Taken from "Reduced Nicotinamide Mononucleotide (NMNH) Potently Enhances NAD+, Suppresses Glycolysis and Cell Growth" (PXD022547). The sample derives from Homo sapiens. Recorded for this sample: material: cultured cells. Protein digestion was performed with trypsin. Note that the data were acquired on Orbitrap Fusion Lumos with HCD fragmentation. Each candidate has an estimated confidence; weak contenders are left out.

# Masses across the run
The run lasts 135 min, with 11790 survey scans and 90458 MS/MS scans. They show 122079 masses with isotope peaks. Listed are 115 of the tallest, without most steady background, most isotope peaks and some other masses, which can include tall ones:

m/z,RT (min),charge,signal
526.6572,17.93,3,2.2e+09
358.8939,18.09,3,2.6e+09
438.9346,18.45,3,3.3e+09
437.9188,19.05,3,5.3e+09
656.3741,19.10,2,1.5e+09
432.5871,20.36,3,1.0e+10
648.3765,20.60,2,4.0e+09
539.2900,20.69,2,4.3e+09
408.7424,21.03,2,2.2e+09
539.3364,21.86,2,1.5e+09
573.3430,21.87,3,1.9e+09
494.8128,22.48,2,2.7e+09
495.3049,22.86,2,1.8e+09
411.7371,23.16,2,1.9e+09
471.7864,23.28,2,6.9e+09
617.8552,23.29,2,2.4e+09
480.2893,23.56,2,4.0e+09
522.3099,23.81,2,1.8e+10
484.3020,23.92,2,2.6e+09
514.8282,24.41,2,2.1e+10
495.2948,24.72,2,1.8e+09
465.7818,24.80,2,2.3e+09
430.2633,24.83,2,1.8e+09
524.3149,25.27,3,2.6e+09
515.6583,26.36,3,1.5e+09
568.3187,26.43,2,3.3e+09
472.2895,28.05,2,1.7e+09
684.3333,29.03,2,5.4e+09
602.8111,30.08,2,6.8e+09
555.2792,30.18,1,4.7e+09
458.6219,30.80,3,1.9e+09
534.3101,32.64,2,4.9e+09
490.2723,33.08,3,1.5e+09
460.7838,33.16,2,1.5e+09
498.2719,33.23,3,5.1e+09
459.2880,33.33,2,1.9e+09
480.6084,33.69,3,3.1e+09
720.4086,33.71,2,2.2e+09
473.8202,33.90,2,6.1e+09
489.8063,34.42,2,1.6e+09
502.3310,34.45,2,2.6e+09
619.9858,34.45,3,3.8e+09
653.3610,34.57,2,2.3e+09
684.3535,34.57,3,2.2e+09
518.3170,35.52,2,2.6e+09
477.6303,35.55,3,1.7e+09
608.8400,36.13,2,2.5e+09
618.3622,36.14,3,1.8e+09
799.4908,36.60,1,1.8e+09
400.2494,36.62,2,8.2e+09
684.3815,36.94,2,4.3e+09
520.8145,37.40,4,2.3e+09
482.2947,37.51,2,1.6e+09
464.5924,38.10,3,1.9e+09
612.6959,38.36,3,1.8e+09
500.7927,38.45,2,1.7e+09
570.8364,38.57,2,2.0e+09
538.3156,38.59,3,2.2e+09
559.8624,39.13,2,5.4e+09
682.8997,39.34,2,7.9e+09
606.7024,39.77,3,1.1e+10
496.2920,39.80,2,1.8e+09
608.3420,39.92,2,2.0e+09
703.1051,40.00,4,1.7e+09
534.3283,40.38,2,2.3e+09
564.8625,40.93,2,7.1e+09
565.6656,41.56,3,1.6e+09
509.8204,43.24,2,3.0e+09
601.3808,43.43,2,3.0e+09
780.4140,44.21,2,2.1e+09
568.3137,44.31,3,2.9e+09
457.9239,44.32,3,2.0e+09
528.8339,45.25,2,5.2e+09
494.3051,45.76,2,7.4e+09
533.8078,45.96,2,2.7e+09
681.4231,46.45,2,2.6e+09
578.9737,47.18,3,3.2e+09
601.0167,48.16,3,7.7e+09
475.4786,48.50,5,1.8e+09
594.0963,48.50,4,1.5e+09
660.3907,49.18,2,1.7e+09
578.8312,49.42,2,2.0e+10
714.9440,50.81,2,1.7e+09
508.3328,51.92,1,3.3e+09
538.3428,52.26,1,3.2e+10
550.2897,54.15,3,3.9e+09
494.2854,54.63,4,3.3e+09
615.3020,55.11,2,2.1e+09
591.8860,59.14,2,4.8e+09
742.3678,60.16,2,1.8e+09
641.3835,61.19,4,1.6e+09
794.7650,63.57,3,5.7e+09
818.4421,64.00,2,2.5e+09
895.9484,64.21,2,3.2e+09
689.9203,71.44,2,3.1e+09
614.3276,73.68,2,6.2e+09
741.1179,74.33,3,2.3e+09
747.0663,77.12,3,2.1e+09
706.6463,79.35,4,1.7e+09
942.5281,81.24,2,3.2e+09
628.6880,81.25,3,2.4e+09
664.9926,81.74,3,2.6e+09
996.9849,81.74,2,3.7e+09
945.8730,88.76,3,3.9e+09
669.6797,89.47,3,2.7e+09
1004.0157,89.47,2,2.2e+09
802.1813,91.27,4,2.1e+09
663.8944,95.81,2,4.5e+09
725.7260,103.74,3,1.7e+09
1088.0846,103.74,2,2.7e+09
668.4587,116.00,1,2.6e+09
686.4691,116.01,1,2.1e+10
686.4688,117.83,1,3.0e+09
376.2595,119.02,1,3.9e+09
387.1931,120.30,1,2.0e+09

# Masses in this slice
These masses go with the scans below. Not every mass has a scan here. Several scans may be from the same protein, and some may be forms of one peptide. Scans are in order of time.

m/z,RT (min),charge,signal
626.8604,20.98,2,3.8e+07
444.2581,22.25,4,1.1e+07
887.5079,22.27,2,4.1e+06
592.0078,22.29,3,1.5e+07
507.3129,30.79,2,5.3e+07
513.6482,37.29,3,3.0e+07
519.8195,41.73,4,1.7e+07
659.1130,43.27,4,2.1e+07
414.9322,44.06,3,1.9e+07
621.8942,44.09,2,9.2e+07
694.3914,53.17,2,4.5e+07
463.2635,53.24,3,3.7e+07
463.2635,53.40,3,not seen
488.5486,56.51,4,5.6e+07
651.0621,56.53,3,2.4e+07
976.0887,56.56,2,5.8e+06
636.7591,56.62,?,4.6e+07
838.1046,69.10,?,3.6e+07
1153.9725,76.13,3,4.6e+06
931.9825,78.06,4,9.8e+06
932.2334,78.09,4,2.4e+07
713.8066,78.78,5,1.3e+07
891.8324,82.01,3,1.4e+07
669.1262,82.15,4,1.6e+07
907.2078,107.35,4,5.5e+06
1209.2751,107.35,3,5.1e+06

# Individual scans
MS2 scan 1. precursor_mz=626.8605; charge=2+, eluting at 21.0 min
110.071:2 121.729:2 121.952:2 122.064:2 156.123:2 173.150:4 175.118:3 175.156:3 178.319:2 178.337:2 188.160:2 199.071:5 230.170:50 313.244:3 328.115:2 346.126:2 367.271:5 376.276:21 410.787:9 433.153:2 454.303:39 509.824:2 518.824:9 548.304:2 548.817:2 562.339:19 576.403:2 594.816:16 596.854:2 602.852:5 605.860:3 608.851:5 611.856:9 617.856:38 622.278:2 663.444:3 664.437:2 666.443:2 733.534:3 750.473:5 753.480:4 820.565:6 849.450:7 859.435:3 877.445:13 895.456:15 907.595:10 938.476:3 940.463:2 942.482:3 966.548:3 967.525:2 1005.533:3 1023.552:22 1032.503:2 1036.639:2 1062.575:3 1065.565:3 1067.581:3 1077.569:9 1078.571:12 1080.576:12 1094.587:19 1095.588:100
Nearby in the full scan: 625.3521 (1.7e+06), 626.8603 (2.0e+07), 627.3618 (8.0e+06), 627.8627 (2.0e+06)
Candidate: [Acetyl]-SSESSK[TMT6plex]K[TMT6plex]
Confidence: high
From: THO complex subunit 5 (THOC5, Q13769)
Assignments: 376.276 -> y(1) | 733.534 -> y(2) | 820.565 -> y(3) | 907.595 -> y(4) | 454.303 -> y(4)++ | 1036.639 -> y(5) | 518.824 -> y(5)++ | 562.339 -> y(6)++ | 346.126 -> b(3) | 433.153 -> b(4) | 877.445 -> b(6) | 199.071 -> b(2)-H2O | 328.115 -> b(3)-H2O | 859.435 -> b(6)-H2O | 849.450 -> a(6) | 617.856 -> precursor-H2O++ | 230.170 -> intact tag

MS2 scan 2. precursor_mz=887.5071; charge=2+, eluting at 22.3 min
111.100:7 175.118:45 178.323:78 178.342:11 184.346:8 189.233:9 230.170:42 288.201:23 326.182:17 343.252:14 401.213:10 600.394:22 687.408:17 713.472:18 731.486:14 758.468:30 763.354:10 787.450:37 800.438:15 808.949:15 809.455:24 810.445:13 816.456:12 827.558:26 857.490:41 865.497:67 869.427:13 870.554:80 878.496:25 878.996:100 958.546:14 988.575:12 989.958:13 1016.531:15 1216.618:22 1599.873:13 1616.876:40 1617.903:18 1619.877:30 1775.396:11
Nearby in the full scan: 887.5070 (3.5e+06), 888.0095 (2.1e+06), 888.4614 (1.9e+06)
Candidate: TVK[TMT6plex]EEAEK[TMT6plex]PER
Confidence: high
From: Glucosidase 2 subunit beta (PRKCSH, P14314)
Assignments: 175.118 -> y(1) | 401.213 -> y(3) | 758.468 -> y(4) | 958.546 -> y(6) | 1216.618 -> y(8) | 787.450 -> y(9)++ | 816.456 -> b(5) | 1016.531 -> b(7) | 687.408 -> b(8)++ | 1599.873 -> b(10) | 800.438 -> b(10)++ | 878.496 -> precursor-H2O++ | 878.996 -> precursor-NH3++ | 230.170 -> intact tag

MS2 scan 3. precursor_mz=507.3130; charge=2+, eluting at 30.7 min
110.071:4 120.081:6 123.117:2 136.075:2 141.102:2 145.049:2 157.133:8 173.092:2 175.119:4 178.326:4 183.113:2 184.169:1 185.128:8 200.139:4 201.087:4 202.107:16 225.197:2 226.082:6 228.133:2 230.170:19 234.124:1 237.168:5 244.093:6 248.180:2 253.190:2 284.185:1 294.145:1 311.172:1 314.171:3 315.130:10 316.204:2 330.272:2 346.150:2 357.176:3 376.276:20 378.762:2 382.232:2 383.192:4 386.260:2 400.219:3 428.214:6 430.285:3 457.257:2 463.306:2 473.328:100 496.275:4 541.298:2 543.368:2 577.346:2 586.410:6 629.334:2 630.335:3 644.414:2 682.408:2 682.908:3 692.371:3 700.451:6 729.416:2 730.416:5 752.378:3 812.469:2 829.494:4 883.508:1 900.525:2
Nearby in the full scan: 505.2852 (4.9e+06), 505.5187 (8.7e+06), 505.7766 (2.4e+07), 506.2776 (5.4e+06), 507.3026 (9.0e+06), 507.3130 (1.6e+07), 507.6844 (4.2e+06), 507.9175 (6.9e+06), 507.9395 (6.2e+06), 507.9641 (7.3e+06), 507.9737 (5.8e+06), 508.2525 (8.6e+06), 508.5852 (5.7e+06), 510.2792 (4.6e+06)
Candidate: IAENLPK[TMT6plex]
Confidence: high
From: Zinc finger RNA-binding protein (ZFR, Q96KR1)
Assignments: 376.276 -> y(1) | 473.328 -> y(2) | 586.410 -> y(3) | 700.451 -> y(4) | 829.494 -> y(5) | 900.525 -> y(6) | 185.128 -> b(2) | 314.171 -> b(3) | 428.214 -> b(4) | 541.298 -> b(5) | 812.469 -> y(5)-NH3 | 883.508 -> y(6)-NH3 | 157.133 -> a(2) | 400.219 -> a(4) | 173.092 -> int AE-CO | 200.139 -> int NL-CO | 201.087 -> int AE | 226.082 -> int EN-H2O | 228.133 -> int NL | 244.093 -> int EN | 315.130 -> int AEN | 357.176 -> int ENL | 230.170 -> intact tag

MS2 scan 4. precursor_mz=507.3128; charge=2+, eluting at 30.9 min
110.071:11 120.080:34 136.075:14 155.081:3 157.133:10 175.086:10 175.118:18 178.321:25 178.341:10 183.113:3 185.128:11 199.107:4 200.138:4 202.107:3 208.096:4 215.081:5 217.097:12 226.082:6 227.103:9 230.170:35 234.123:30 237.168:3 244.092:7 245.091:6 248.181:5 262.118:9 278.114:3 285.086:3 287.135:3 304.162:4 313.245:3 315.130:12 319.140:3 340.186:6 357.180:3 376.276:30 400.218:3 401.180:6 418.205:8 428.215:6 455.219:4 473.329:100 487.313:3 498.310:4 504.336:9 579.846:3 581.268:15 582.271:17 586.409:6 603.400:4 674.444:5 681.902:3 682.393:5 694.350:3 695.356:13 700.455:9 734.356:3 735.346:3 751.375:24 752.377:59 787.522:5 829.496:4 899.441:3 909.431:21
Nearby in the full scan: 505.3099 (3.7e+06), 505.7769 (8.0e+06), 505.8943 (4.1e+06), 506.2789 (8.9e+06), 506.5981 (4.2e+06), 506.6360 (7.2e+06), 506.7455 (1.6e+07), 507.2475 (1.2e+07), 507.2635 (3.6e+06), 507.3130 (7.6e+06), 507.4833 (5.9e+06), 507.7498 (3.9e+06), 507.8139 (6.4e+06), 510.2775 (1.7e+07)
The same precursor as scan 3 and at about the same time. Shared peaks include scan 3's b(2), b(4), y(1), y(2), y(3), y(4) and y(5).
Candidate: IAENLPK[TMT6plex]
Confidence: high
From: Zinc finger RNA-binding protein (ZFR, Q96KR1)
Assignments: 376.276 -> y(1) | 473.329 -> y(2) | 586.409 -> y(3) | 700.455 -> y(4) | 829.496 -> y(5) | 185.128 -> b(2) | 428.215 -> b(4) | 157.133 -> a(2) | 400.218 -> a(4) | 498.310 -> precursor-H2O++ | 315.130 -> int AEN | 230.170 -> intact tag

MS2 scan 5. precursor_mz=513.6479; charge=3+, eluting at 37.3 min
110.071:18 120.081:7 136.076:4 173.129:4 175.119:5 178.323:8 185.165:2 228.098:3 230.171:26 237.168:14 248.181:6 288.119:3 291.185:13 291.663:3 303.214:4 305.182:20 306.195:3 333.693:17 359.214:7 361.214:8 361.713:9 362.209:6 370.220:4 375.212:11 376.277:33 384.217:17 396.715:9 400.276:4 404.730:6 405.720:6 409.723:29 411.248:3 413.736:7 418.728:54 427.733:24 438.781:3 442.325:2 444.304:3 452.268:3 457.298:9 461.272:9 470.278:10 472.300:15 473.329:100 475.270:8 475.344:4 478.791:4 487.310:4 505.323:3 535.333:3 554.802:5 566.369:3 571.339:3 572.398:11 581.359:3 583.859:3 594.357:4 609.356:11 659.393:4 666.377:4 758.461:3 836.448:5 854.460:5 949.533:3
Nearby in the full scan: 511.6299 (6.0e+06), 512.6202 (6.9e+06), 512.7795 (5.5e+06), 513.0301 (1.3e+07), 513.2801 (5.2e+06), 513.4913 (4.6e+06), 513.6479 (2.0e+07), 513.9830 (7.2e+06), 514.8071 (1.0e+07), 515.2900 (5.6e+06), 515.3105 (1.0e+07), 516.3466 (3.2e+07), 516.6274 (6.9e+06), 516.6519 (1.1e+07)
Candidate: [TMT6plex]-ELHGTSIVPK[TMT6plex]
Confidence: high
From: Lysine-specific demethylase 2A (KDM2A, Q9Y2K7)
Assignments: 376.277 -> y(1) | 473.329 -> y(2) | 237.168 -> y(2)++ | 572.398 -> y(3) | 359.214 -> b(1) | 472.300 -> b(2) | 609.356 -> b(3) | 305.182 -> b(3)++ | 666.377 -> b(4) | 333.693 -> b(4)++ | 384.217 -> b(5)++ | 854.460 -> b(6) | 427.733 -> b(6)++ | 375.212 -> b(5)-H2O++ | 836.448 -> b(6)-H2O | 418.728 -> b(6)-H2O++ | 949.533 -> b(7)-H2O | 475.270 -> b(7)-H2O++ | 444.304 -> a(2) | 581.359 -> a(3) | 110.071 -> imm. H | 230.171 -> intact tag

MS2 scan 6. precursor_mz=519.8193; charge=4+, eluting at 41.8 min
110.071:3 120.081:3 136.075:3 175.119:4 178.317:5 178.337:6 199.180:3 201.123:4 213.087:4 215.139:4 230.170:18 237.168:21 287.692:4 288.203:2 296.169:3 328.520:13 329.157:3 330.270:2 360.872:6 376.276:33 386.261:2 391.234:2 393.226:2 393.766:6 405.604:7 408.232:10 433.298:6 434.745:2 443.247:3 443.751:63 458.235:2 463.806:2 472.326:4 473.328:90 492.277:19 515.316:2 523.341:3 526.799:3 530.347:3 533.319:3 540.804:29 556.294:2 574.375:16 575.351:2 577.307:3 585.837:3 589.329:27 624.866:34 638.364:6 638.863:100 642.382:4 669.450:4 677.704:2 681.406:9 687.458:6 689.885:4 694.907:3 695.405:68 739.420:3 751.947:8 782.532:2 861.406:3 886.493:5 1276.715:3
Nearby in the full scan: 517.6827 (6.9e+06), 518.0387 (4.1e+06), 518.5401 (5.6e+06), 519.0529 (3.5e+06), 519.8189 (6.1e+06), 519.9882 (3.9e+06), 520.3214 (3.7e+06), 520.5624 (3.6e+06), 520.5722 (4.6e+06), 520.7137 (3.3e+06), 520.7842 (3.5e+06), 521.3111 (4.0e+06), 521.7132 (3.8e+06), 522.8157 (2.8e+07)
Candidate: RGDK[TMT6plex]EAPPPVLLTPK[TMT6plex]
Confidence: high
From: Protein PRRC2A (PRRC2A, P48634)
Assignments: 376.276 -> y(1) | 473.328 -> y(2) | 237.168 -> y(2)++ | 574.375 -> y(3) | 287.692 -> y(3)++ | 687.458 -> y(4) | 329.157 -> b(3) | 408.232 -> b(5)++ | 886.493 -> b(6) | 443.751 -> b(6)++ | 296.169 -> b(6)+++ | 492.277 -> b(7)++ | 328.520 -> b(7)+++ | 540.804 -> b(8)++ | 360.872 -> b(8)+++ | 589.329 -> b(9)++ | 393.226 -> b(9)+++ | 1276.715 -> b(10) | 638.863 -> b(10)++ | 695.405 -> b(11)++ | 751.947 -> b(12)++ | 669.450 -> y(4)-H2O | 782.532 -> y(5)-H2O | 434.745 -> b(6)-H2O++ | 515.316 -> precursor-H2O++++ | 215.139 -> int LT | 391.234 -> int PPPV | 230.170 -> intact tag

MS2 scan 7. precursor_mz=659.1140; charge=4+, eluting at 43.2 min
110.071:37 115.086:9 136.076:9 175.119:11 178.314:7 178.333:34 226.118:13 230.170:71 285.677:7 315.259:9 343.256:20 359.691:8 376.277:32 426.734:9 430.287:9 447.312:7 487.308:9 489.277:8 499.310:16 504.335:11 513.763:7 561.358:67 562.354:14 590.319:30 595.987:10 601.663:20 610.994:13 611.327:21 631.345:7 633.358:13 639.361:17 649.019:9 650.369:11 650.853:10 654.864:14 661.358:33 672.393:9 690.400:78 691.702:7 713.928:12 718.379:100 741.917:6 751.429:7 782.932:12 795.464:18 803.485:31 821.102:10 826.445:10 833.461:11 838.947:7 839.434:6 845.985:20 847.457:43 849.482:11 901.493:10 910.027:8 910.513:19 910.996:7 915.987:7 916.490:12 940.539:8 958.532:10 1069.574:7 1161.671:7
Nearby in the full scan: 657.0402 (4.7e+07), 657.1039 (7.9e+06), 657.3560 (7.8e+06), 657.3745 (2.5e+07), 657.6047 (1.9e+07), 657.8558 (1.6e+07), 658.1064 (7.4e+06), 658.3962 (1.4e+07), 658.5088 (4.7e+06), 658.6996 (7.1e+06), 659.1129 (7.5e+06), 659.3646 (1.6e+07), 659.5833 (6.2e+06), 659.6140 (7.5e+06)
Candidate: [TMT6plex]-ISC[Carbamidomethyl]AGPQTYK[TMT6plex]EHLEGQK[TMT6plex]
Confidence: high
From: Zinc finger RNA-binding protein (ZFR, Q96KR1)
Assignments: 376.277 -> y(1) | 504.335 -> y(2) | 561.358 -> y(3) | 690.400 -> y(4) | 803.485 -> y(5) | 940.539 -> y(6) | 713.928 -> y(8)++ | 795.464 -> y(9)++ | 845.985 -> y(10)++ | 958.532 -> y(12)++ | 639.361 -> y(12)+++ | 343.256 -> b(1) | 430.287 -> b(2) | 590.319 -> b(3) | 661.358 -> b(4) | 718.379 -> b(5) | 782.932 -> b(10)++ | 847.457 -> b(11)++ | 915.987 -> b(12)++ | 610.994 -> b(12)+++ | 691.702 -> b(14)+++ | 487.308 -> y(2)-NH3 | 672.393 -> y(4)-H2O | 901.493 -> y(11)-NH3++ | 838.947 -> b(11)-NH3++ | 315.259 -> a(1) | 633.358 -> a(4) | 654.864 -> precursor-NH3++++ | 226.118 -> int PQ | 650.369 -> int YK[TMT6plex]E | 110.071 -> imm. H | 136.076 -> imm. Y | 230.170 -> intact tag | 611.327 -> b(12)+++ iso1 | 916.490 -> b(12)++ iso1

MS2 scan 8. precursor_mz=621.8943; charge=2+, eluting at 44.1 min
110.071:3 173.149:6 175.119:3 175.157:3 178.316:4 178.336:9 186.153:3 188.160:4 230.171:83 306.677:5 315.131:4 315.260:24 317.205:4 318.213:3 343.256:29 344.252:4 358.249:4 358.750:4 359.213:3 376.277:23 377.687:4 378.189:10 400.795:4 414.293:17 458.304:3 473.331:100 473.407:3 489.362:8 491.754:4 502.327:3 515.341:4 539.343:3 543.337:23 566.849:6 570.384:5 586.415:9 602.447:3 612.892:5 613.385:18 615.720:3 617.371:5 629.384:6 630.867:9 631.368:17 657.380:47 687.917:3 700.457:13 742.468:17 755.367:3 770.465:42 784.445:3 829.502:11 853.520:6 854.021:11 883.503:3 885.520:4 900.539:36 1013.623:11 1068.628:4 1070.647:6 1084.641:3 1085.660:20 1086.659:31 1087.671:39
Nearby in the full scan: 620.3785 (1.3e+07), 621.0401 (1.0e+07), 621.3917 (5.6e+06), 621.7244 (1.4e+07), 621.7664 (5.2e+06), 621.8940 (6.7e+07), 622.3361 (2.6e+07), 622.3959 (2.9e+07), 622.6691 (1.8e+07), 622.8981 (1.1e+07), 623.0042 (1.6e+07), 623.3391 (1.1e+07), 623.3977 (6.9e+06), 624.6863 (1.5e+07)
Relative to scan 3, the neutral mass is about 229.16 Da heavier. Shared peaks include that scan's y(1), y(2), y(3), y(4), y(5) and y(6). Moved by the same mass: that scan's b(2) to 414.293, b(3) to 543.337, b(4) to 657.380, b(5) to 770.465.
Candidate: [TMT6plex]-IAENLPK[TMT6plex]
Confidence: high
From: Zinc finger RNA-binding protein (ZFR, Q96KR1)
Assignments: 376.277 -> y(1) | 473.331 -> y(2) | 586.415 -> y(3) | 700.457 -> y(4) | 829.502 -> y(5) | 900.539 -> y(6) | 343.256 -> b(1) | 414.293 -> b(2) | 543.337 -> b(3) | 657.380 -> b(4) | 770.465 -> b(5) | 315.260 -> a(1) | 515.341 -> a(3) | 629.384 -> a(4) | 742.468 -> a(5) | 612.892 -> precursor-H2O++ | 613.385 -> precursor-NH3++ | 315.131 -> int AEN | 230.171 -> intact tag

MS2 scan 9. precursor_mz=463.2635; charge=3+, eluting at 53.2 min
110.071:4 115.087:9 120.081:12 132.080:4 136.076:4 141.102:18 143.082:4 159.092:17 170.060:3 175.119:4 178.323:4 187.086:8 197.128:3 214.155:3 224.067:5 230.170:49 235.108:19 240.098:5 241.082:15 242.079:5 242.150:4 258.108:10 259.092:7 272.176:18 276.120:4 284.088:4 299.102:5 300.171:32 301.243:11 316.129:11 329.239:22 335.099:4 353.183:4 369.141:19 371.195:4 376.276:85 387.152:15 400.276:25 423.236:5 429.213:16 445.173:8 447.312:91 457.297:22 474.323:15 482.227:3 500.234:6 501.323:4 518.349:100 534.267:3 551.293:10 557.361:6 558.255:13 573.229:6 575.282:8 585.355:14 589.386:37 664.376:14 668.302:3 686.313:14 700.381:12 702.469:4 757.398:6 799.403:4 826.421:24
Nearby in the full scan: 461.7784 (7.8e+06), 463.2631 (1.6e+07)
Candidate: LWEEQLAAAK[TMT6plex]
Confidence: high
From: Glucosidase 2 subunit beta (PRKCSH, P14314)
Assignments: 376.276 -> y(1) | 447.312 -> y(2) | 518.349 -> y(3) | 589.386 -> y(4) | 702.469 -> y(5) | 300.171 -> b(2) | 429.213 -> b(3) | 558.255 -> b(4) | 686.313 -> b(5) | 799.403 -> b(6) | 501.323 -> y(3)-NH3 | 668.302 -> b(5)-H2O | 272.176 -> a(2) | 115.087 -> int AA-CO | 143.082 -> int AA | 214.155 -> int QL-CO | 240.098 -> int EQ-H2O | 241.082 -> int EE-H2O | 242.150 -> int QL | 258.108 -> int EQ | 259.092 -> int EE | 316.129 -> int WE | 353.183 -> int EQL-H2O | 369.141 -> int EEQ-H2O | 371.195 -> int EQL | 387.152 -> int EEQ | 445.173 -> int WEE | 500.234 -> int EEQL | 573.229 -> int WEEQ | 159.092 -> imm. W | 230.170 -> intact tag

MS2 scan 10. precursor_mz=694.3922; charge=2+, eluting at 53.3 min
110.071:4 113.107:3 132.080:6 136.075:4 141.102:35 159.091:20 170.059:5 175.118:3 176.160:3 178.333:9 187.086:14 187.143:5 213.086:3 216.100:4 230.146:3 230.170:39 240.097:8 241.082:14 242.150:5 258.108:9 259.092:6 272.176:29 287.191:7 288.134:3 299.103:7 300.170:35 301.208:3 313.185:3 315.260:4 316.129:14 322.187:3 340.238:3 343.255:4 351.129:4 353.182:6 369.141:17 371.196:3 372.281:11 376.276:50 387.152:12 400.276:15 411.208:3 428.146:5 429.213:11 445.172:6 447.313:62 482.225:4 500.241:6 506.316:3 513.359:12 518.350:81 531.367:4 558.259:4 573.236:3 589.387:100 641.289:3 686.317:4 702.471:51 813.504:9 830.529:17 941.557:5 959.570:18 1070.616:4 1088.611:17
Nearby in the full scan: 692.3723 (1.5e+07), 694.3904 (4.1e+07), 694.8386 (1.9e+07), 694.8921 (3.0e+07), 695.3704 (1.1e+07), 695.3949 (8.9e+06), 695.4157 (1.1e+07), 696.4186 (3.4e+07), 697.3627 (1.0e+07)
The same neutral mass as scan 9, at another charge and at about the same time. Shared peaks include that scan's b(3), b(4), b(5), y(1), y(2), y(3), y(4) and y(5).
Candidate: LWEEQLAAAK[TMT6plex]
Confidence: high
From: Glucosidase 2 subunit beta (PRKCSH, P14314)
Assignments: 376.276 -> y(1) | 447.313 -> y(2) | 518.350 -> y(3) | 589.387 -> y(4) | 702.471 -> y(5) | 830.529 -> y(6) | 959.570 -> y(7) | 1088.611 -> y(8) | 300.170 -> b(2) | 429.213 -> b(3) | 558.259 -> b(4) | 686.317 -> b(5) | 813.504 -> y(6)-NH3 | 941.557 -> y(7)-H2O | 272.176 -> a(2) | 240.097 -> int EQ-H2O | 241.082 -> int EE-H2O | 242.150 -> int QL | 258.108 -> int EQ | 259.092 -> int EE | 288.134 -> int WE-CO | 313.185 -> int QLA | 316.129 -> int WE | 369.141 -> int EEQ-H2O | 387.152 -> int EEQ | 445.172 -> int WEE | 159.091 -> imm. W | 230.170 -> intact tag

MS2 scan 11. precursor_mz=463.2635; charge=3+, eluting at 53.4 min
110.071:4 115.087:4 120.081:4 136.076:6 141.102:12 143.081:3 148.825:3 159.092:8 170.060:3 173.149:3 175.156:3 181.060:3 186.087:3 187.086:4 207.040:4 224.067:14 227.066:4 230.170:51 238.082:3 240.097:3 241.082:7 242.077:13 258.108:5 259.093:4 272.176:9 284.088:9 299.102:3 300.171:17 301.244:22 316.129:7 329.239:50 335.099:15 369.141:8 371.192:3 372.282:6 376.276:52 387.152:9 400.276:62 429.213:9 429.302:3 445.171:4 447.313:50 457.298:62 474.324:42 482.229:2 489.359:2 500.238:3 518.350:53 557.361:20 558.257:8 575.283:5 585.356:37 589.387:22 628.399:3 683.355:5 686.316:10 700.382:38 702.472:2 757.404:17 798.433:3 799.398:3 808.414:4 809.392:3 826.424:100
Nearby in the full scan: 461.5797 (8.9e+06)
Same precursor as scan 9 and at about the same time. Shared peaks include scan 9's b(4), b(5), b(6), y(1), y(2), y(3), y(4) and y(5).
Candidate: LWEEQLAAAK[TMT6plex]
Confidence: high
From: Glucosidase 2 subunit beta (PRKCSH, P14314)
Assignments: 376.276 -> y(1) | 447.313 -> y(2) | 518.350 -> y(3) | 589.387 -> y(4) | 702.472 -> y(5) | 300.171 -> b(2) | 429.213 -> b(3) | 558.257 -> b(4) | 686.316 -> b(5) | 799.398 -> b(6) | 429.302 -> y(2)-H2O | 272.176 -> a(2) | 369.141 -> int EEQ-H2O | 371.192 -> int EQL | 387.152 -> int EEQ | 445.171 -> int WEE | 500.238 -> int EEQL | 159.092 -> imm. W | 230.170 -> intact tag

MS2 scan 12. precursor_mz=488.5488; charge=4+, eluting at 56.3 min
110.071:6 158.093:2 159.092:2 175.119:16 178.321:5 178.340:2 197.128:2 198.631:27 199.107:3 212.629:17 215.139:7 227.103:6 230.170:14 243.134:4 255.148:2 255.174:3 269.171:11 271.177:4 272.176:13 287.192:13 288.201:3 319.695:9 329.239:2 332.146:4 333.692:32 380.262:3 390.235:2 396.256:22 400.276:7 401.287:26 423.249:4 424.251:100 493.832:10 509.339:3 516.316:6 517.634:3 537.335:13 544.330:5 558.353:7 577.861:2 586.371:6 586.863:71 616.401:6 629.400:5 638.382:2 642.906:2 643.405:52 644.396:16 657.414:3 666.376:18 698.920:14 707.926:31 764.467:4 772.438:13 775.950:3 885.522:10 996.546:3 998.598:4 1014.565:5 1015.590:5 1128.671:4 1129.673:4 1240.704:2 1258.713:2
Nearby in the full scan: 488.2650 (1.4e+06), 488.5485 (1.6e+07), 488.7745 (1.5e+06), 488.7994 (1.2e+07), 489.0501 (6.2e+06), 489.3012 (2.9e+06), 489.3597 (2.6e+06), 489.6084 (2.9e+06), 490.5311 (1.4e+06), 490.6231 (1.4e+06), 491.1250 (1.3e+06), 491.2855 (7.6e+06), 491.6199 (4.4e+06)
Candidate: [TMT6plex]-GHLEIGEK[TMT6plex]LDIIR
Confidence: high
From: Serine--tRNA ligase, mitochondrial (SARS2, Q9NP81)
Assignments: 175.119 -> y(1) | 288.201 -> y(2) | 401.287 -> y(3) | 516.316 -> y(4) | 629.400 -> y(5) | 493.832 -> y(6)++ | 558.353 -> y(7)++ | 586.863 -> y(8)++ | 643.405 -> y(9)++ | 707.926 -> y(10)++ | 764.467 -> y(11)++ | 287.192 -> b(1) | 424.251 -> b(2) | 212.629 -> b(2)++ | 537.335 -> b(3) | 269.171 -> b(3)++ | 666.376 -> b(4) | 333.692 -> b(4)++ | 390.235 -> b(5)++ | 775.950 -> b(10)++ | 517.634 -> b(10)+++ | 158.093 -> y(1)-NH3 | 271.177 -> y(2)-NH3 | 577.861 -> y(8)-H2O++ | 698.920 -> y(10)-H2O++ | 396.256 -> a(2) | 509.339 -> a(3) | 638.382 -> a(4) | 215.139 -> int LE-CO | 243.134 -> int LE | 544.330 -> int GEK[TMT6plex] | 657.414 -> int IGEK[TMT6plex] | 110.071 -> imm. H | 230.170 -> intact tag

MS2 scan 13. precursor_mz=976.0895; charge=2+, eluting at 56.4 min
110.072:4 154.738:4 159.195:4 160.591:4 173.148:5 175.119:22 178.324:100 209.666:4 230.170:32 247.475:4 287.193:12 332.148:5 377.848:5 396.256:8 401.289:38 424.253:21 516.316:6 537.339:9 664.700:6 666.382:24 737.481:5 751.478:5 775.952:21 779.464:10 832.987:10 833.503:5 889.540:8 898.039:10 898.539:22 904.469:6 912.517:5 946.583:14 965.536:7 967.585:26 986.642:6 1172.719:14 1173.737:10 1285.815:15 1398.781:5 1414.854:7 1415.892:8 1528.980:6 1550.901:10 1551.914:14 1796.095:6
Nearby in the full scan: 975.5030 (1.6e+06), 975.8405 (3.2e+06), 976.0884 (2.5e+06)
Same neutral mass as scan 12, in a different charge state and at about the same time. Recurring here: scan 12's b(1), b(2), b(3), b(4), b(10)++, y(1), y(3) and y(4).
Candidate: [TMT6plex]-GHLEIGEK[TMT6plex]LDIIR
Confidence: high
From: Serine--tRNA ligase, mitochondrial (SARS2, Q9NP81)
Assignments: 175.119 -> y(1) | 401.289 -> y(3) | 516.316 -> y(4) | 1172.719 -> y(8) | 1285.815 -> y(9) | 1414.854 -> y(10) | 287.193 -> b(1) | 424.253 -> b(2) | 537.339 -> b(3) | 666.382 -> b(4) | 779.464 -> b(5) | 965.536 -> b(7) | 1550.901 -> b(10) | 775.952 -> b(10)++ | 396.256 -> a(2) | 967.585 -> precursor-NH3++ | 110.072 -> imm. H | 230.170 -> intact tag | 1551.914 -> b(10) iso1

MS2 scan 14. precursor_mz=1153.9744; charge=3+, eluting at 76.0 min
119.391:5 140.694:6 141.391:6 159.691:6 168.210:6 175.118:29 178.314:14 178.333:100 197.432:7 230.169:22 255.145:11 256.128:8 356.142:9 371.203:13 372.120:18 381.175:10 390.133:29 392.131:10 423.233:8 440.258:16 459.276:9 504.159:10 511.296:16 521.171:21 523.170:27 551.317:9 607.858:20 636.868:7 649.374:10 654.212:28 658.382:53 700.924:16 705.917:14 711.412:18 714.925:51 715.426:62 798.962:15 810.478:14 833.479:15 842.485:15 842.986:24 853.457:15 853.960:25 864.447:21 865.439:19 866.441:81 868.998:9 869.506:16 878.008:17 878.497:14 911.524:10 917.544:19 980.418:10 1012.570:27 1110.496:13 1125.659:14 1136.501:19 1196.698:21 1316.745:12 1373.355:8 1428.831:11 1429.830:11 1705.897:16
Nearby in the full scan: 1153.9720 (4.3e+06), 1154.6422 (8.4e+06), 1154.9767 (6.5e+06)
Candidate: [TMT6plex]-GSEGK[TMT6plex]PSLTLPASAPGPEEALTTVTVAPAPR
Confidence: high
From: Protein PRRC2A (PRRC2A, P48634)
Assignments: 175.118 -> y(1) | 440.258 -> y(4) | 511.296 -> y(5) | 711.412 -> y(7) | 810.478 -> y(8) | 911.524 -> y(9) | 1012.570 -> y(10) | 1125.659 -> y(11) | 1196.698 -> y(12) | 1705.897 -> y(17) | 853.457 -> y(17)++ | 917.544 -> b(5) | 459.276 -> b(5)++ | 551.317 -> b(7)++ | 607.858 -> b(8)++ | 658.382 -> b(9)++ | 1428.831 -> b(10) | 714.925 -> b(10)++ | 798.962 -> b(12)++ | 842.485 -> b(13)++ | 878.008 -> b(14)++ | 255.145 -> y(2)-NH3 | 423.233 -> y(4)-NH3 | 649.374 -> b(9)-H2O++ | 705.917 -> b(10)-H2O++ | 833.479 -> b(13)-H2O++ | 868.998 -> b(14)-H2O++ | 256.128 -> int PAS | 356.142 -> int PEE | 381.175 -> int PGPE | 230.169 -> intact tag | 715.426 -> b(10)++ iso1 | 842.986 -> b(13)++ iso1 | 853.960 -> y(17)++ iso1 | 869.506 -> b(14)-H2O++ iso1 | 1429.830 -> b(10) iso1

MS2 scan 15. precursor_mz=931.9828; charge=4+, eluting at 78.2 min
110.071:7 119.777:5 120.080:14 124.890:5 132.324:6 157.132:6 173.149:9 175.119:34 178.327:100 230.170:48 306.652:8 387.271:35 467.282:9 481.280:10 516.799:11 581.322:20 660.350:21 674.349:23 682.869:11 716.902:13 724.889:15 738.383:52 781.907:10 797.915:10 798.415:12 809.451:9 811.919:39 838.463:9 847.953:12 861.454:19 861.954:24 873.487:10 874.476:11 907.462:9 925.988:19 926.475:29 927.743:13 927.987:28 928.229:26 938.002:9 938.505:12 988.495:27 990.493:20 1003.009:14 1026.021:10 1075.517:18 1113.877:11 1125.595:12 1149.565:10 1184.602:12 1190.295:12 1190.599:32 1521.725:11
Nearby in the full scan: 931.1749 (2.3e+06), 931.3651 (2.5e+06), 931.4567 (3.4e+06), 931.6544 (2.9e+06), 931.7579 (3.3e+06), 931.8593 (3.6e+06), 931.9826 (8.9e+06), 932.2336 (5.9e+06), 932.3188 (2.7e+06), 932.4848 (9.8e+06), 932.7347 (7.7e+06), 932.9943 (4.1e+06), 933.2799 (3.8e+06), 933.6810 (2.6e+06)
Candidate: [TMT6plex]-MNK[TMT6plex]EAEGEQFVEEALEK[TMT6plex]SPC[Carbamidomethyl]QTDVLR
Confidence: high
From: Interferon-induced protein with tetratricopeptide repeats 3 (IFIT3, O14879)
Assignments: 175.119 -> y(1) | 387.271 -> y(3) | 988.495 -> y(8) | 1075.517 -> y(9) | 716.902 -> y(10)++ | 873.487 -> y(13)++ | 938.002 -> y(14)++ | 1125.595 -> y(17)++ | 481.280 -> b(4)++ | 516.799 -> b(5)++ | 581.322 -> b(6)++ | 674.349 -> b(8)++ | 738.383 -> b(9)++ | 811.919 -> b(10)++ | 861.454 -> b(11)++ | 925.988 -> b(12)++ | 990.493 -> b(13)++ | 1026.021 -> b(14)++ | 927.743 -> precursor-NH3++++ | 120.080 -> imm. F | 230.170 -> intact tag | 861.954 -> b(11)++ iso1 | 927.987 -> precursor-NH3++++ iso1 | 928.229 -> precursor-NH3++++ iso2 | 938.505 -> y(14)++ iso1

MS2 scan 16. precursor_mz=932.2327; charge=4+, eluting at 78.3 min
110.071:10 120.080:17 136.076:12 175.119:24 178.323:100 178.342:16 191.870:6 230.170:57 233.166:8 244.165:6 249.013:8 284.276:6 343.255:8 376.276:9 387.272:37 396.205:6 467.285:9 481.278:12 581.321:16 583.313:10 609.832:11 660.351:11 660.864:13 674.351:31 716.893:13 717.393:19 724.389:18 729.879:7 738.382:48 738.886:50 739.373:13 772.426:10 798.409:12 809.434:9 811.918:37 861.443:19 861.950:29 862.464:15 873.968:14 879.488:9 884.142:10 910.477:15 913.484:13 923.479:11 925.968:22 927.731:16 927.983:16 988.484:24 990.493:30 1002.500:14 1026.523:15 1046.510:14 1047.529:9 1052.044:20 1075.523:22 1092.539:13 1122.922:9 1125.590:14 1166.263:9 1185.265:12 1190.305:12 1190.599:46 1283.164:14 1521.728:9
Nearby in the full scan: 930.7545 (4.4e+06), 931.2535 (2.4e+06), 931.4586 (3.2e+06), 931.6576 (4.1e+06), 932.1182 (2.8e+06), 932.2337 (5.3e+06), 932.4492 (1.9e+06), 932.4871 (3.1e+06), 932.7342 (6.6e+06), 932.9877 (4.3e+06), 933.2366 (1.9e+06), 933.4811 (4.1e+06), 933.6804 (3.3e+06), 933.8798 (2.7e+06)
Candidate: [TMT6plex]-MNK[TMT6plex]EAEGEQFVEEALEK[TMT6plex]SPC[Carbamidomethyl]QTDVLR as its M+1 isotope
Confidence: high
From: Interferon-induced protein with tetratricopeptide repeats 3 (IFIT3, O14879)
Assignments: 175.119 -> y(1) | 387.272 -> y(3) | 988.484 -> y(8) | 1075.523 -> y(9) | 716.893 -> y(10)++ | 1052.044 -> y(16)++ | 1125.590 -> y(17)++ | 481.278 -> b(4)++ | 581.321 -> b(6)++ | 609.832 -> b(7)++ | 674.351 -> b(8)++ | 738.382 -> b(9)++ | 811.918 -> b(10)++ | 861.443 -> b(11)++ | 925.968 -> b(12)++ | 990.493 -> b(13)++ | 884.142 -> b(17)+++ | 729.879 -> b(9)-NH3++ | 927.731 -> precursor-NH3++++ | 120.080 -> imm. F | 230.170 -> intact tag | 717.393 -> y(10)++ iso1 | 738.886 -> b(9)++ iso1 | 861.950 -> b(11)++ iso1 | 927.983 -> precursor-NH3++++ iso1

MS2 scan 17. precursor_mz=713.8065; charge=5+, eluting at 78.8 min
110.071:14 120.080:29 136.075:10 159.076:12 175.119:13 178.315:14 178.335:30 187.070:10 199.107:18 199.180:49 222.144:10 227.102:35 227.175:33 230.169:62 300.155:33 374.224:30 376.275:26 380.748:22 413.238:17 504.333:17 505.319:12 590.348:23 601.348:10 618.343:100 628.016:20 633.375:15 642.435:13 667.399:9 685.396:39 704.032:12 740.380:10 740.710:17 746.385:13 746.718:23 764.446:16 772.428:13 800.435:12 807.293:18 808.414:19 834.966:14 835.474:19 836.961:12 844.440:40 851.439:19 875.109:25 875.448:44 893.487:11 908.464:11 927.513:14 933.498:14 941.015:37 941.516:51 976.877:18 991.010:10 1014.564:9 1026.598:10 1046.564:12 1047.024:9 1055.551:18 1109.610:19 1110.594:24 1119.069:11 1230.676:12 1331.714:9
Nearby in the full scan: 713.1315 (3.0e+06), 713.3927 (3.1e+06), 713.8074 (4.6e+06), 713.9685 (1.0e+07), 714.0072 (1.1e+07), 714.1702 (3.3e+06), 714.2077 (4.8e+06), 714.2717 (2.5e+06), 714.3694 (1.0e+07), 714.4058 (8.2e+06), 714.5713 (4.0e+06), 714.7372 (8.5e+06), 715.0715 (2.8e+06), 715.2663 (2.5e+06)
Candidate: DAIILIFANK[TMT6plex]QDLPDAMK[TMT6plex]PHEIQEK[TMT6plex]
Confidence: fairly high
From: ADP-ribosylation factor 6 (ARF6, P62330)
Assignments: 376.275 -> y(1) | 505.319 -> y(2) | 633.375 -> y(3) | 1109.610 -> y(7) | 941.015 -> y(12)++ | 187.070 -> b(2) | 300.155 -> b(3) | 413.238 -> b(4) | 1046.564 -> y(14)-NH3++ | 1110.594 -> y(15)-NH3++ | 159.076 -> a(2) | 601.348 -> int K[TMT6plex]QD | 110.071 -> imm. H | 120.080 -> imm. F | 230.169 -> intact tag | 941.516 -> y(12)++ iso1

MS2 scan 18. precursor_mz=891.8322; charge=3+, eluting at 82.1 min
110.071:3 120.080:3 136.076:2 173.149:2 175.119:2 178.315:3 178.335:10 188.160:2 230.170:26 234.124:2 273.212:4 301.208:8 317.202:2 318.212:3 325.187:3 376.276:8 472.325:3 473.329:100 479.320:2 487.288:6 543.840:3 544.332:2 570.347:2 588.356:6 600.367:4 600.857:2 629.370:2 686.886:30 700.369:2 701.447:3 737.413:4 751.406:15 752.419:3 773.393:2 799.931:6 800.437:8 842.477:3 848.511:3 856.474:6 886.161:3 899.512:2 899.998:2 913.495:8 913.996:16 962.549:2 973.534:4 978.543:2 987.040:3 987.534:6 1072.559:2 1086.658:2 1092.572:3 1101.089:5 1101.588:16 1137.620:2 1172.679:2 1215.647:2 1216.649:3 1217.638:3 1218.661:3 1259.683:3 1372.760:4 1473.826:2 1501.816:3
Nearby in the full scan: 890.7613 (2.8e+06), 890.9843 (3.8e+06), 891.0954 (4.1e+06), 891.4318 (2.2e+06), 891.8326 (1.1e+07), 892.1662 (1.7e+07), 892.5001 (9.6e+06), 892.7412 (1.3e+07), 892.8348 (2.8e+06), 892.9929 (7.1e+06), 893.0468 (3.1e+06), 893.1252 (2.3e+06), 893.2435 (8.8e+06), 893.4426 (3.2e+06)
Candidate: [TMT6plex]-AWLK[TMT6plex]EGGGDEPLNFLDPK[TMT6plex]
Confidence: high
From: RRP12-like protein (RRP12, Q5JTH9)
Assignments: 376.276 -> y(1) | 473.329 -> y(2) | 588.356 -> y(3) | 701.447 -> y(4) | 848.511 -> y(5) | 962.549 -> y(6) | 1172.679 -> y(8) | 301.208 -> b(1) | 487.288 -> b(2) | 600.367 -> b(3) | 479.320 -> b(4)++ | 1086.658 -> b(5) | 543.840 -> b(5)++ | 600.857 -> b(7)++ | 629.370 -> b(8)++ | 1372.760 -> b(9) | 686.886 -> b(9)++ | 1501.816 -> b(10) | 751.406 -> b(10)++ | 799.931 -> b(11)++ | 856.474 -> b(12)++ | 913.495 -> b(13)++ | 987.040 -> b(14)++ | 1101.089 -> b(16)++ | 570.347 -> y(3)-H2O | 700.369 -> y(10)-NH3++ | 1092.572 -> b(16)-NH3++ | 273.212 -> a(1) | 886.161 -> precursor-NH3+++ | 325.187 -> int PLN | 544.332 -> int K[TMT6plex]EG | 120.080 -> imm. F | 230.170 -> intact tag | 800.437 -> b(11)++ iso1 | 913.996 -> b(13)++ iso1 | 987.534 -> b(14)++ iso1

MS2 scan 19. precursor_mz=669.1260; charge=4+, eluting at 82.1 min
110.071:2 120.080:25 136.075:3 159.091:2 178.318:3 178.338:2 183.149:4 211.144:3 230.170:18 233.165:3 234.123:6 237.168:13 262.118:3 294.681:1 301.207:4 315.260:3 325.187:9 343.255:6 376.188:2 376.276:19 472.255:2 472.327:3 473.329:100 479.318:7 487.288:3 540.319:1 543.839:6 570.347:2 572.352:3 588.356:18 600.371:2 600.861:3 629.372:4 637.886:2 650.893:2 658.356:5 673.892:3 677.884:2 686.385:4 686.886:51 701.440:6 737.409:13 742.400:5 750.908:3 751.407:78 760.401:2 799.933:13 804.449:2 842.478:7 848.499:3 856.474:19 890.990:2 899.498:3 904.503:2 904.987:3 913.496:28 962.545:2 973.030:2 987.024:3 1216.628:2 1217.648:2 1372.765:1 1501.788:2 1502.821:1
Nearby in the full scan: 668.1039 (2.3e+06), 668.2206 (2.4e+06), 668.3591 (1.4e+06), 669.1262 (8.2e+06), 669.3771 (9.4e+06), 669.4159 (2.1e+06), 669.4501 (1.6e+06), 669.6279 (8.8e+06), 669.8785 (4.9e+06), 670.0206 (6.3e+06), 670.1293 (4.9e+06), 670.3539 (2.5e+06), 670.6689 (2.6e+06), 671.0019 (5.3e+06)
Same neutral mass as scan 18, in a different charge state and at about the same time. Shared peaks include scan 18's b(12)++, b(13)++, b(14)++, y(1), y(2), y(3), y(4) and y(6).
Candidate: [TMT6plex]-AWLK[TMT6plex]EGGGDEPLNFLDPK[TMT6plex]
Confidence: high
From: RRP12-like protein (RRP12, Q5JTH9)
Assignments: 376.276 -> y(1) | 473.329 -> y(2) | 237.168 -> y(2)++ | 588.356 -> y(3) | 294.681 -> y(3)++ | 701.440 -> y(4) | 962.545 -> y(6) | 301.207 -> b(1) | 487.288 -> b(2) | 600.371 -> b(3) | 479.318 -> b(4)++ | 543.839 -> b(5)++ | 572.352 -> b(6)++ | 600.861 -> b(7)++ | 629.372 -> b(8)++ | 1372.765 -> b(9) | 686.886 -> b(9)++ | 751.407 -> b(10)++ | 799.933 -> b(11)++ | 856.474 -> b(12)++ | 913.496 -> b(13)++ | 987.024 -> b(14)++ | 570.347 -> y(3)-H2O | 677.884 -> b(9)-H2O++ | 742.400 -> b(10)-H2O++ | 904.987 -> b(13)-NH3++ | 183.149 -> int PL-CO | 211.144 -> int PL | 234.123 -> int NF-CO | 262.118 -> int NF | 325.187 -> int PLN | 376.188 -> int FLD | 472.255 -> int PLNF | 120.080 -> imm. F | 159.091 -> imm. W | 230.170 -> intact tag

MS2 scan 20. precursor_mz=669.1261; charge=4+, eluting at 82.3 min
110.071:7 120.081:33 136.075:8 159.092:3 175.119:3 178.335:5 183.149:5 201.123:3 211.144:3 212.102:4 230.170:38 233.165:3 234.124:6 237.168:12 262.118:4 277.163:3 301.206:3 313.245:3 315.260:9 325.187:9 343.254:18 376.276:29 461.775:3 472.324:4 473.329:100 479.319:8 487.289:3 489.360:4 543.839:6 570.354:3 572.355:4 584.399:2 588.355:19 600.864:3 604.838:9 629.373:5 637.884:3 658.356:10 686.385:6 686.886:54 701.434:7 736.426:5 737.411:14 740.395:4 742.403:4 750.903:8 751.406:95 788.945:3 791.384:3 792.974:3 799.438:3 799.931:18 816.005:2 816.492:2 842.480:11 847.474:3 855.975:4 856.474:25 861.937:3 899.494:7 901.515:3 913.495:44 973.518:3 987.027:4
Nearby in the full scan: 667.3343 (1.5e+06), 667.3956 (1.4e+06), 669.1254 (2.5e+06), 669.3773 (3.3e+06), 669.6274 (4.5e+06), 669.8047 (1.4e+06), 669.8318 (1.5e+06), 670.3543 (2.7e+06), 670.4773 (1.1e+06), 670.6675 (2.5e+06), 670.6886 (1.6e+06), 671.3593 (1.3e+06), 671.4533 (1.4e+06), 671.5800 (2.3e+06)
Same precursor as scan 19 and at about the same time. Recurring here: that scan's b(12)++, b(13)++, b(14)++, y(1), y(2), y(2)++, y(3) and y(4).
Candidate: [TMT6plex]-AWLK[TMT6plex]EGGGDEPLNFLDPK[TMT6plex]
Confidence: high
From: RRP12-like protein (RRP12, Q5JTH9)
Assignments: 376.276 -> y(1) | 473.329 -> y(2) | 237.168 -> y(2)++ | 588.355 -> y(3) | 701.434 -> y(4) | 301.206 -> b(1) | 487.289 -> b(2) | 479.319 -> b(4)++ | 543.839 -> b(5)++ | 572.355 -> b(6)++ | 600.864 -> b(7)++ | 629.373 -> b(8)++ | 686.886 -> b(9)++ | 751.406 -> b(10)++ | 799.931 -> b(11)++ | 856.474 -> b(12)++ | 913.495 -> b(13)++ | 987.027 -> b(14)++ | 742.403 -> b(10)-H2O++ | 847.474 -> b(12)-H2O++ | 183.149 -> int PL-CO | 211.144 -> int PL | 234.124 -> int NF-CO | 262.118 -> int NF | 325.187 -> int PLN | 120.081 -> imm. F | 159.092 -> imm. W | 230.170 -> intact tag

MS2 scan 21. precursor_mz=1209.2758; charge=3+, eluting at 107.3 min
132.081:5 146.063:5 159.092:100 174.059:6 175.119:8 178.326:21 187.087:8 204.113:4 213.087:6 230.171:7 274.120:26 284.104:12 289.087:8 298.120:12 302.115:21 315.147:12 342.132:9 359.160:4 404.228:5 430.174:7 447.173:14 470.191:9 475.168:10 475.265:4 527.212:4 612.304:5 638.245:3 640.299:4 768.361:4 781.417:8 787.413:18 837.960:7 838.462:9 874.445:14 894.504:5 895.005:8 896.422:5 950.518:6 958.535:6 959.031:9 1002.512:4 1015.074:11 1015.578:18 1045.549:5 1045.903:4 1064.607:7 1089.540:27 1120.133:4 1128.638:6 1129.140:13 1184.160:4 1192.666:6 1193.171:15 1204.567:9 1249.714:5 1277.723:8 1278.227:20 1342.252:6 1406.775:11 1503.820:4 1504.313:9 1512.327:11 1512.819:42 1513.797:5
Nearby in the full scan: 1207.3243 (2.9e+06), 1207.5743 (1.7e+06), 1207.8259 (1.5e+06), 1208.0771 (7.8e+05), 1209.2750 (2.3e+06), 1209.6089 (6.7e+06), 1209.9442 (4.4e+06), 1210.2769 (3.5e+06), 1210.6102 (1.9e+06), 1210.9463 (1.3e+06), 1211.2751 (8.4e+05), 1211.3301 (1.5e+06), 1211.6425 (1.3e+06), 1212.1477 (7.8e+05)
Candidate: [Acetyl]-MDWQPDEQGLQQVLQLLK[TMT6plex]DSQSPNTATQR
Confidence: high
From: Transportin-2 (TNPO2, O14787)
Assignments: 175.119 -> y(1) | 404.228 -> y(3) | 475.265 -> y(4) | 787.413 -> y(7) | 874.445 -> y(8) | 1002.512 -> y(9) | 1089.540 -> y(10) | 1204.567 -> y(11) | 781.417 -> y(12)++ | 837.960 -> y(13)++ | 894.504 -> y(14)++ | 958.535 -> y(15)++ | 1015.074 -> y(16)++ | 1064.607 -> y(17)++ | 1128.638 -> y(18)++ | 1192.666 -> y(19)++ | 1277.723 -> y(21)++ | 1512.327 -> y(25)++ | 174.059 -> b(1) | 289.087 -> b(2) | 475.168 -> b(3) | 1120.133 -> y(18)-NH3++ | 1184.160 -> y(19)-NH3++ | 146.063 -> a(1) | 447.173 -> a(3) | 213.087 -> int PD | 274.120 -> int DW-CO | 302.115 -> int DW | 315.147 -> int WQ | 342.132 -> int PDE | 430.174 -> int DWQ | 470.191 -> int QPDE | 527.212 -> int PDEQG | 640.299 -> int PDEQGL | 159.092 -> imm. W | 230.171 -> intact tag | 838.462 -> y(13)++ iso1 | 895.005 -> y(14)++ iso1 | 959.031 -> y(15)++ iso1 | 1015.578 -> y(16)++ iso1 | 1129.140 -> y(18)++ iso1 | 1193.171 -> y(19)++ iso1 | 1278.227 -> y(21)++ iso1

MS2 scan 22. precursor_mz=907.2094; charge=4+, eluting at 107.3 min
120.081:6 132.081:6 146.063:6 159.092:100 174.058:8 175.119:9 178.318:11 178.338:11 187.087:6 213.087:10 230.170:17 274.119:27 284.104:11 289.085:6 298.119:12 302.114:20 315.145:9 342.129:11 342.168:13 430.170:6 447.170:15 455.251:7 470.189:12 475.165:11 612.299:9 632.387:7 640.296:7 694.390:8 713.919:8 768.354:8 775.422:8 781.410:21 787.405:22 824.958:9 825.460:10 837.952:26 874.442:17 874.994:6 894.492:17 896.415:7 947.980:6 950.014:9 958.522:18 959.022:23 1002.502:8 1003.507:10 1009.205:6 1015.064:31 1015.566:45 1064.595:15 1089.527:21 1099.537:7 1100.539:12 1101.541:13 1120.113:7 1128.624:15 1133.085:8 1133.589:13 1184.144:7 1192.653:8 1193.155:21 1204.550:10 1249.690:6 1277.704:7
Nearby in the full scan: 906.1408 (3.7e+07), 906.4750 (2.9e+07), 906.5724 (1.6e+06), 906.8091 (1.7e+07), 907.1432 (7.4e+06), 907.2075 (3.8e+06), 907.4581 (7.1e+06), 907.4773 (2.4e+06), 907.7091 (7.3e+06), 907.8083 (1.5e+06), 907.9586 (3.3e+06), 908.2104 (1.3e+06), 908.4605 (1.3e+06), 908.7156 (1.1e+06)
Same neutral mass as scan 21, in a different charge state and at about the same time. The peaks in common include scan 21's y(13)++, y(14)++, y(15)++, y(16)++, y(17)++, y(18)++, y(19)++ and y(21)++.
Candidate: [Acetyl]-MDWQPDEQGLQQVLQLLK[TMT6plex]DSQSPNTATQR
Confidence: high
From: Transportin-2 (TNPO2, O14787)
Assignments: 175.119 -> y(1) | 787.405 -> y(7) | 874.442 -> y(8) | 1002.502 -> y(9) | 1089.527 -> y(10) | 1204.550 -> y(11) | 781.410 -> y(12)++ | 837.952 -> y(13)++ | 894.492 -> y(14)++ | 958.522 -> y(15)++ | 1015.064 -> y(16)++ | 1064.595 -> y(17)++ | 1128.624 -> y(18)++ | 1192.653 -> y(19)++ | 1277.704 -> y(21)++ | 174.058 -> b(1) | 289.085 -> b(2) | 475.165 -> b(3) | 950.014 -> y(15)-NH3++ | 1120.113 -> y(18)-NH3++ | 1184.144 -> y(19)-NH3++ | 146.063 -> a(1) | 447.170 -> a(3) | 213.087 -> int PD | 274.119 -> int DW-CO | 302.114 -> int DW | 315.145 -> int WQ | 342.129 -> int PDE | 430.170 -> int DWQ | 470.189 -> int QPDE | 640.296 -> int PDEQGL | 159.092 -> imm. W | 230.170 -> intact tag | 959.022 -> y(15)++ iso1 | 1015.566 -> y(16)++ iso1 | 1193.155 -> y(19)++ iso1

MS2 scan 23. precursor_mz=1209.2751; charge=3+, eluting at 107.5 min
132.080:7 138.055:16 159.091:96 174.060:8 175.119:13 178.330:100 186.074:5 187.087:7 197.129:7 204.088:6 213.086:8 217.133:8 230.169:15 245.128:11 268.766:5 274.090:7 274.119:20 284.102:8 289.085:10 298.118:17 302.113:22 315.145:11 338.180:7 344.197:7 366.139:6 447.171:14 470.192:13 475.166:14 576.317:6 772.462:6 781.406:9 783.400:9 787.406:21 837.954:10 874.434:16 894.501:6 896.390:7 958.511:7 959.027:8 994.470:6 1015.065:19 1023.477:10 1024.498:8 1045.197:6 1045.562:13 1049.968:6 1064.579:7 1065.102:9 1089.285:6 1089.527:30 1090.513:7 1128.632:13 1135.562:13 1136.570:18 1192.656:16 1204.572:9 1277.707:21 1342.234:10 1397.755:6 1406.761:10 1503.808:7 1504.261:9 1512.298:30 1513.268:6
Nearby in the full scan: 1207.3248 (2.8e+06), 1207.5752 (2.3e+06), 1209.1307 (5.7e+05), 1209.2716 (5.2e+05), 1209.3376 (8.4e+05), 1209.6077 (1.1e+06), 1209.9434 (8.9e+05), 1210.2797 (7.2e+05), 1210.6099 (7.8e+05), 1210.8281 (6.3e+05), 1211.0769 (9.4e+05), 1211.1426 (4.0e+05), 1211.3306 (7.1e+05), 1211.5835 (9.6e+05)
The same precursor as scan 21 and at about the same time. Recurring here: that scan's y(12)++, y(13)++, y(14)++, y(16)++, y(18)++, y(19)++, y(21)++ and y(25)++.
Candidate: [Acetyl]-MDWQPDEQGLQQVLQLLK[TMT6plex]DSQSPNTATQR
Confidence: high
From: Transportin-2 (TNPO2, O14787)
Assignments: 175.119 -> y(1) | 576.317 -> y(5) | 787.406 -> y(7) | 874.434 -> y(8) | 1089.527 -> y(10) | 1204.572 -> y(11) | 781.406 -> y(12)++ | 837.954 -> y(13)++ | 894.501 -> y(14)++ | 958.511 -> y(15)++ | 1015.065 -> y(16)++ | 1064.579 -> y(17)++ | 1128.632 -> y(18)++ | 1192.656 -> y(19)++ | 1277.707 -> y(21)++ | 1512.298 -> y(25)++ | 174.060 -> b(1) | 289.085 -> b(2) | 475.166 -> b(3) | 1397.755 -> y(23)-NH3++ | 1503.808 -> y(25)-NH3++ | 447.171 -> a(3) | 213.086 -> int PD | 274.119 -> int DW-CO | 302.113 -> int DW | 315.145 -> int WQ | 159.091 -> imm. W | 230.169 -> intact tag

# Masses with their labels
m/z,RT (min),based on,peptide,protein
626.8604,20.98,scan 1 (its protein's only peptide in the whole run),[Acetyl]-SSESSK[TMT6plex]K[TMT6plex],THOC5 (rests on one peptide)
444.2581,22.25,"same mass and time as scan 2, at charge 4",TVK[TMT6plex]EEAEK[TMT6plex]PER,PRKCSH
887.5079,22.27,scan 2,TVK[TMT6plex]EEAEK[TMT6plex]PER,PRKCSH
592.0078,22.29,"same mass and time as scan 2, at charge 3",TVK[TMT6plex]EEAEK[TMT6plex]PER,PRKCSH
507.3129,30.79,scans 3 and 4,IAENLPK[TMT6plex],ZFR
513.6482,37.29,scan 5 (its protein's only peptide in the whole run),[TMT6plex]-ELHGTSIVPK[TMT6plex],KDM2A (rests on one peptide)
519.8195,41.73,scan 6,RGDK[TMT6plex]EAPPPVLLTPK[TMT6plex],PRRC2A
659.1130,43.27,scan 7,[TMT6plex]-ISC[Carbamidomethyl]AGPQTYK[TMT6plex]EHLEGQK[TMT6plex],ZFR
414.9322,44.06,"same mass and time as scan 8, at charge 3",[TMT6plex]-IAENLPK[TMT6plex],ZFR
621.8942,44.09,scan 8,[TMT6plex]-IAENLPK[TMT6plex],ZFR
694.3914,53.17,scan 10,LWEEQLAAAK[TMT6plex],PRKCSH
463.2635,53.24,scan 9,LWEEQLAAAK[TMT6plex],PRKCSH
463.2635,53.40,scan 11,LWEEQLAAAK[TMT6plex],PRKCSH
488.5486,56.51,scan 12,[TMT6plex]-GHLEIGEK[TMT6plex]LDIIR,SARS2
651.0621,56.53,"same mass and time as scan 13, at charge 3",[TMT6plex]-GHLEIGEK[TMT6plex]LDIIR,SARS2
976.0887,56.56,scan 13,[TMT6plex]-GHLEIGEK[TMT6plex]LDIIR,SARS2
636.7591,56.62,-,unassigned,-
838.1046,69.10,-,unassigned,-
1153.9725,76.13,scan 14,[TMT6plex]-GSEGK[TMT6plex]PSLTLPASAPGPEEALTTVTVAPAPR,PRRC2A
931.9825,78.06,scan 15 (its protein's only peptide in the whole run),[TMT6plex]-MNK[TMT6plex]EAEGEQFVEEALEK[TMT6plex]SPC[Carbamidomethyl]QTDVLR,IFIT3 (rests on one peptide)
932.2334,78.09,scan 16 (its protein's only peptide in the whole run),[TMT6plex]-MNK[TMT6plex]EAEGEQFVEEALEK[TMT6plex]SPC[Carbamidomethyl]QTDVLR as its M+1 isotope,IFIT3 (rests on one peptide)
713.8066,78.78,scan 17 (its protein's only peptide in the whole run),DAIILIFANK[TMT6plex]QDLPDAMK[TMT6plex]PHEIQEK[TMT6plex],ARF6 (rests on one peptide)
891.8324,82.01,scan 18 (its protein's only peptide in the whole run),[TMT6plex]-AWLK[TMT6plex]EGGGDEPLNFLDPK[TMT6plex],RRP12 (rests on one peptide)
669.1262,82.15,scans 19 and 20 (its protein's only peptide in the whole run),[TMT6plex]-AWLK[TMT6plex]EGGGDEPLNFLDPK[TMT6plex],RRP12 (rests on one peptide)
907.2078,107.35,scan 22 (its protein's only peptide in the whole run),[Acetyl]-MDWQPDEQGLQQVLQLLK[TMT6plex]DSQSPNTATQR,TNPO2 (rests on one peptide)
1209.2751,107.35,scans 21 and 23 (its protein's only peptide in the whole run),[Acetyl]-MDWQPDEQGLQQVLQLLK[TMT6plex]DSQSPNTATQR,TNPO2 (rests on one peptide)

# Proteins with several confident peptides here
- Scans 2, 9, 10 and 11: 2 peptides of Glucosidase 2 subunit beta (PRKCSH, P14314). These scans cover residues 178-188 and 197-206 of its 528 residues.
- Scans 3, 4, 7 and 8: 2 peptides of Zinc finger RNA-binding protein (ZFR, Q96KR1). These scans cover residues 338-354 and 824-830 of its 1074 residues.
- Scans 6 and 14: 2 peptides of Protein PRRC2A (PRRC2A, P48634). These scans cover residues 1270-1300 and 1335-1349 of its 2157 residues.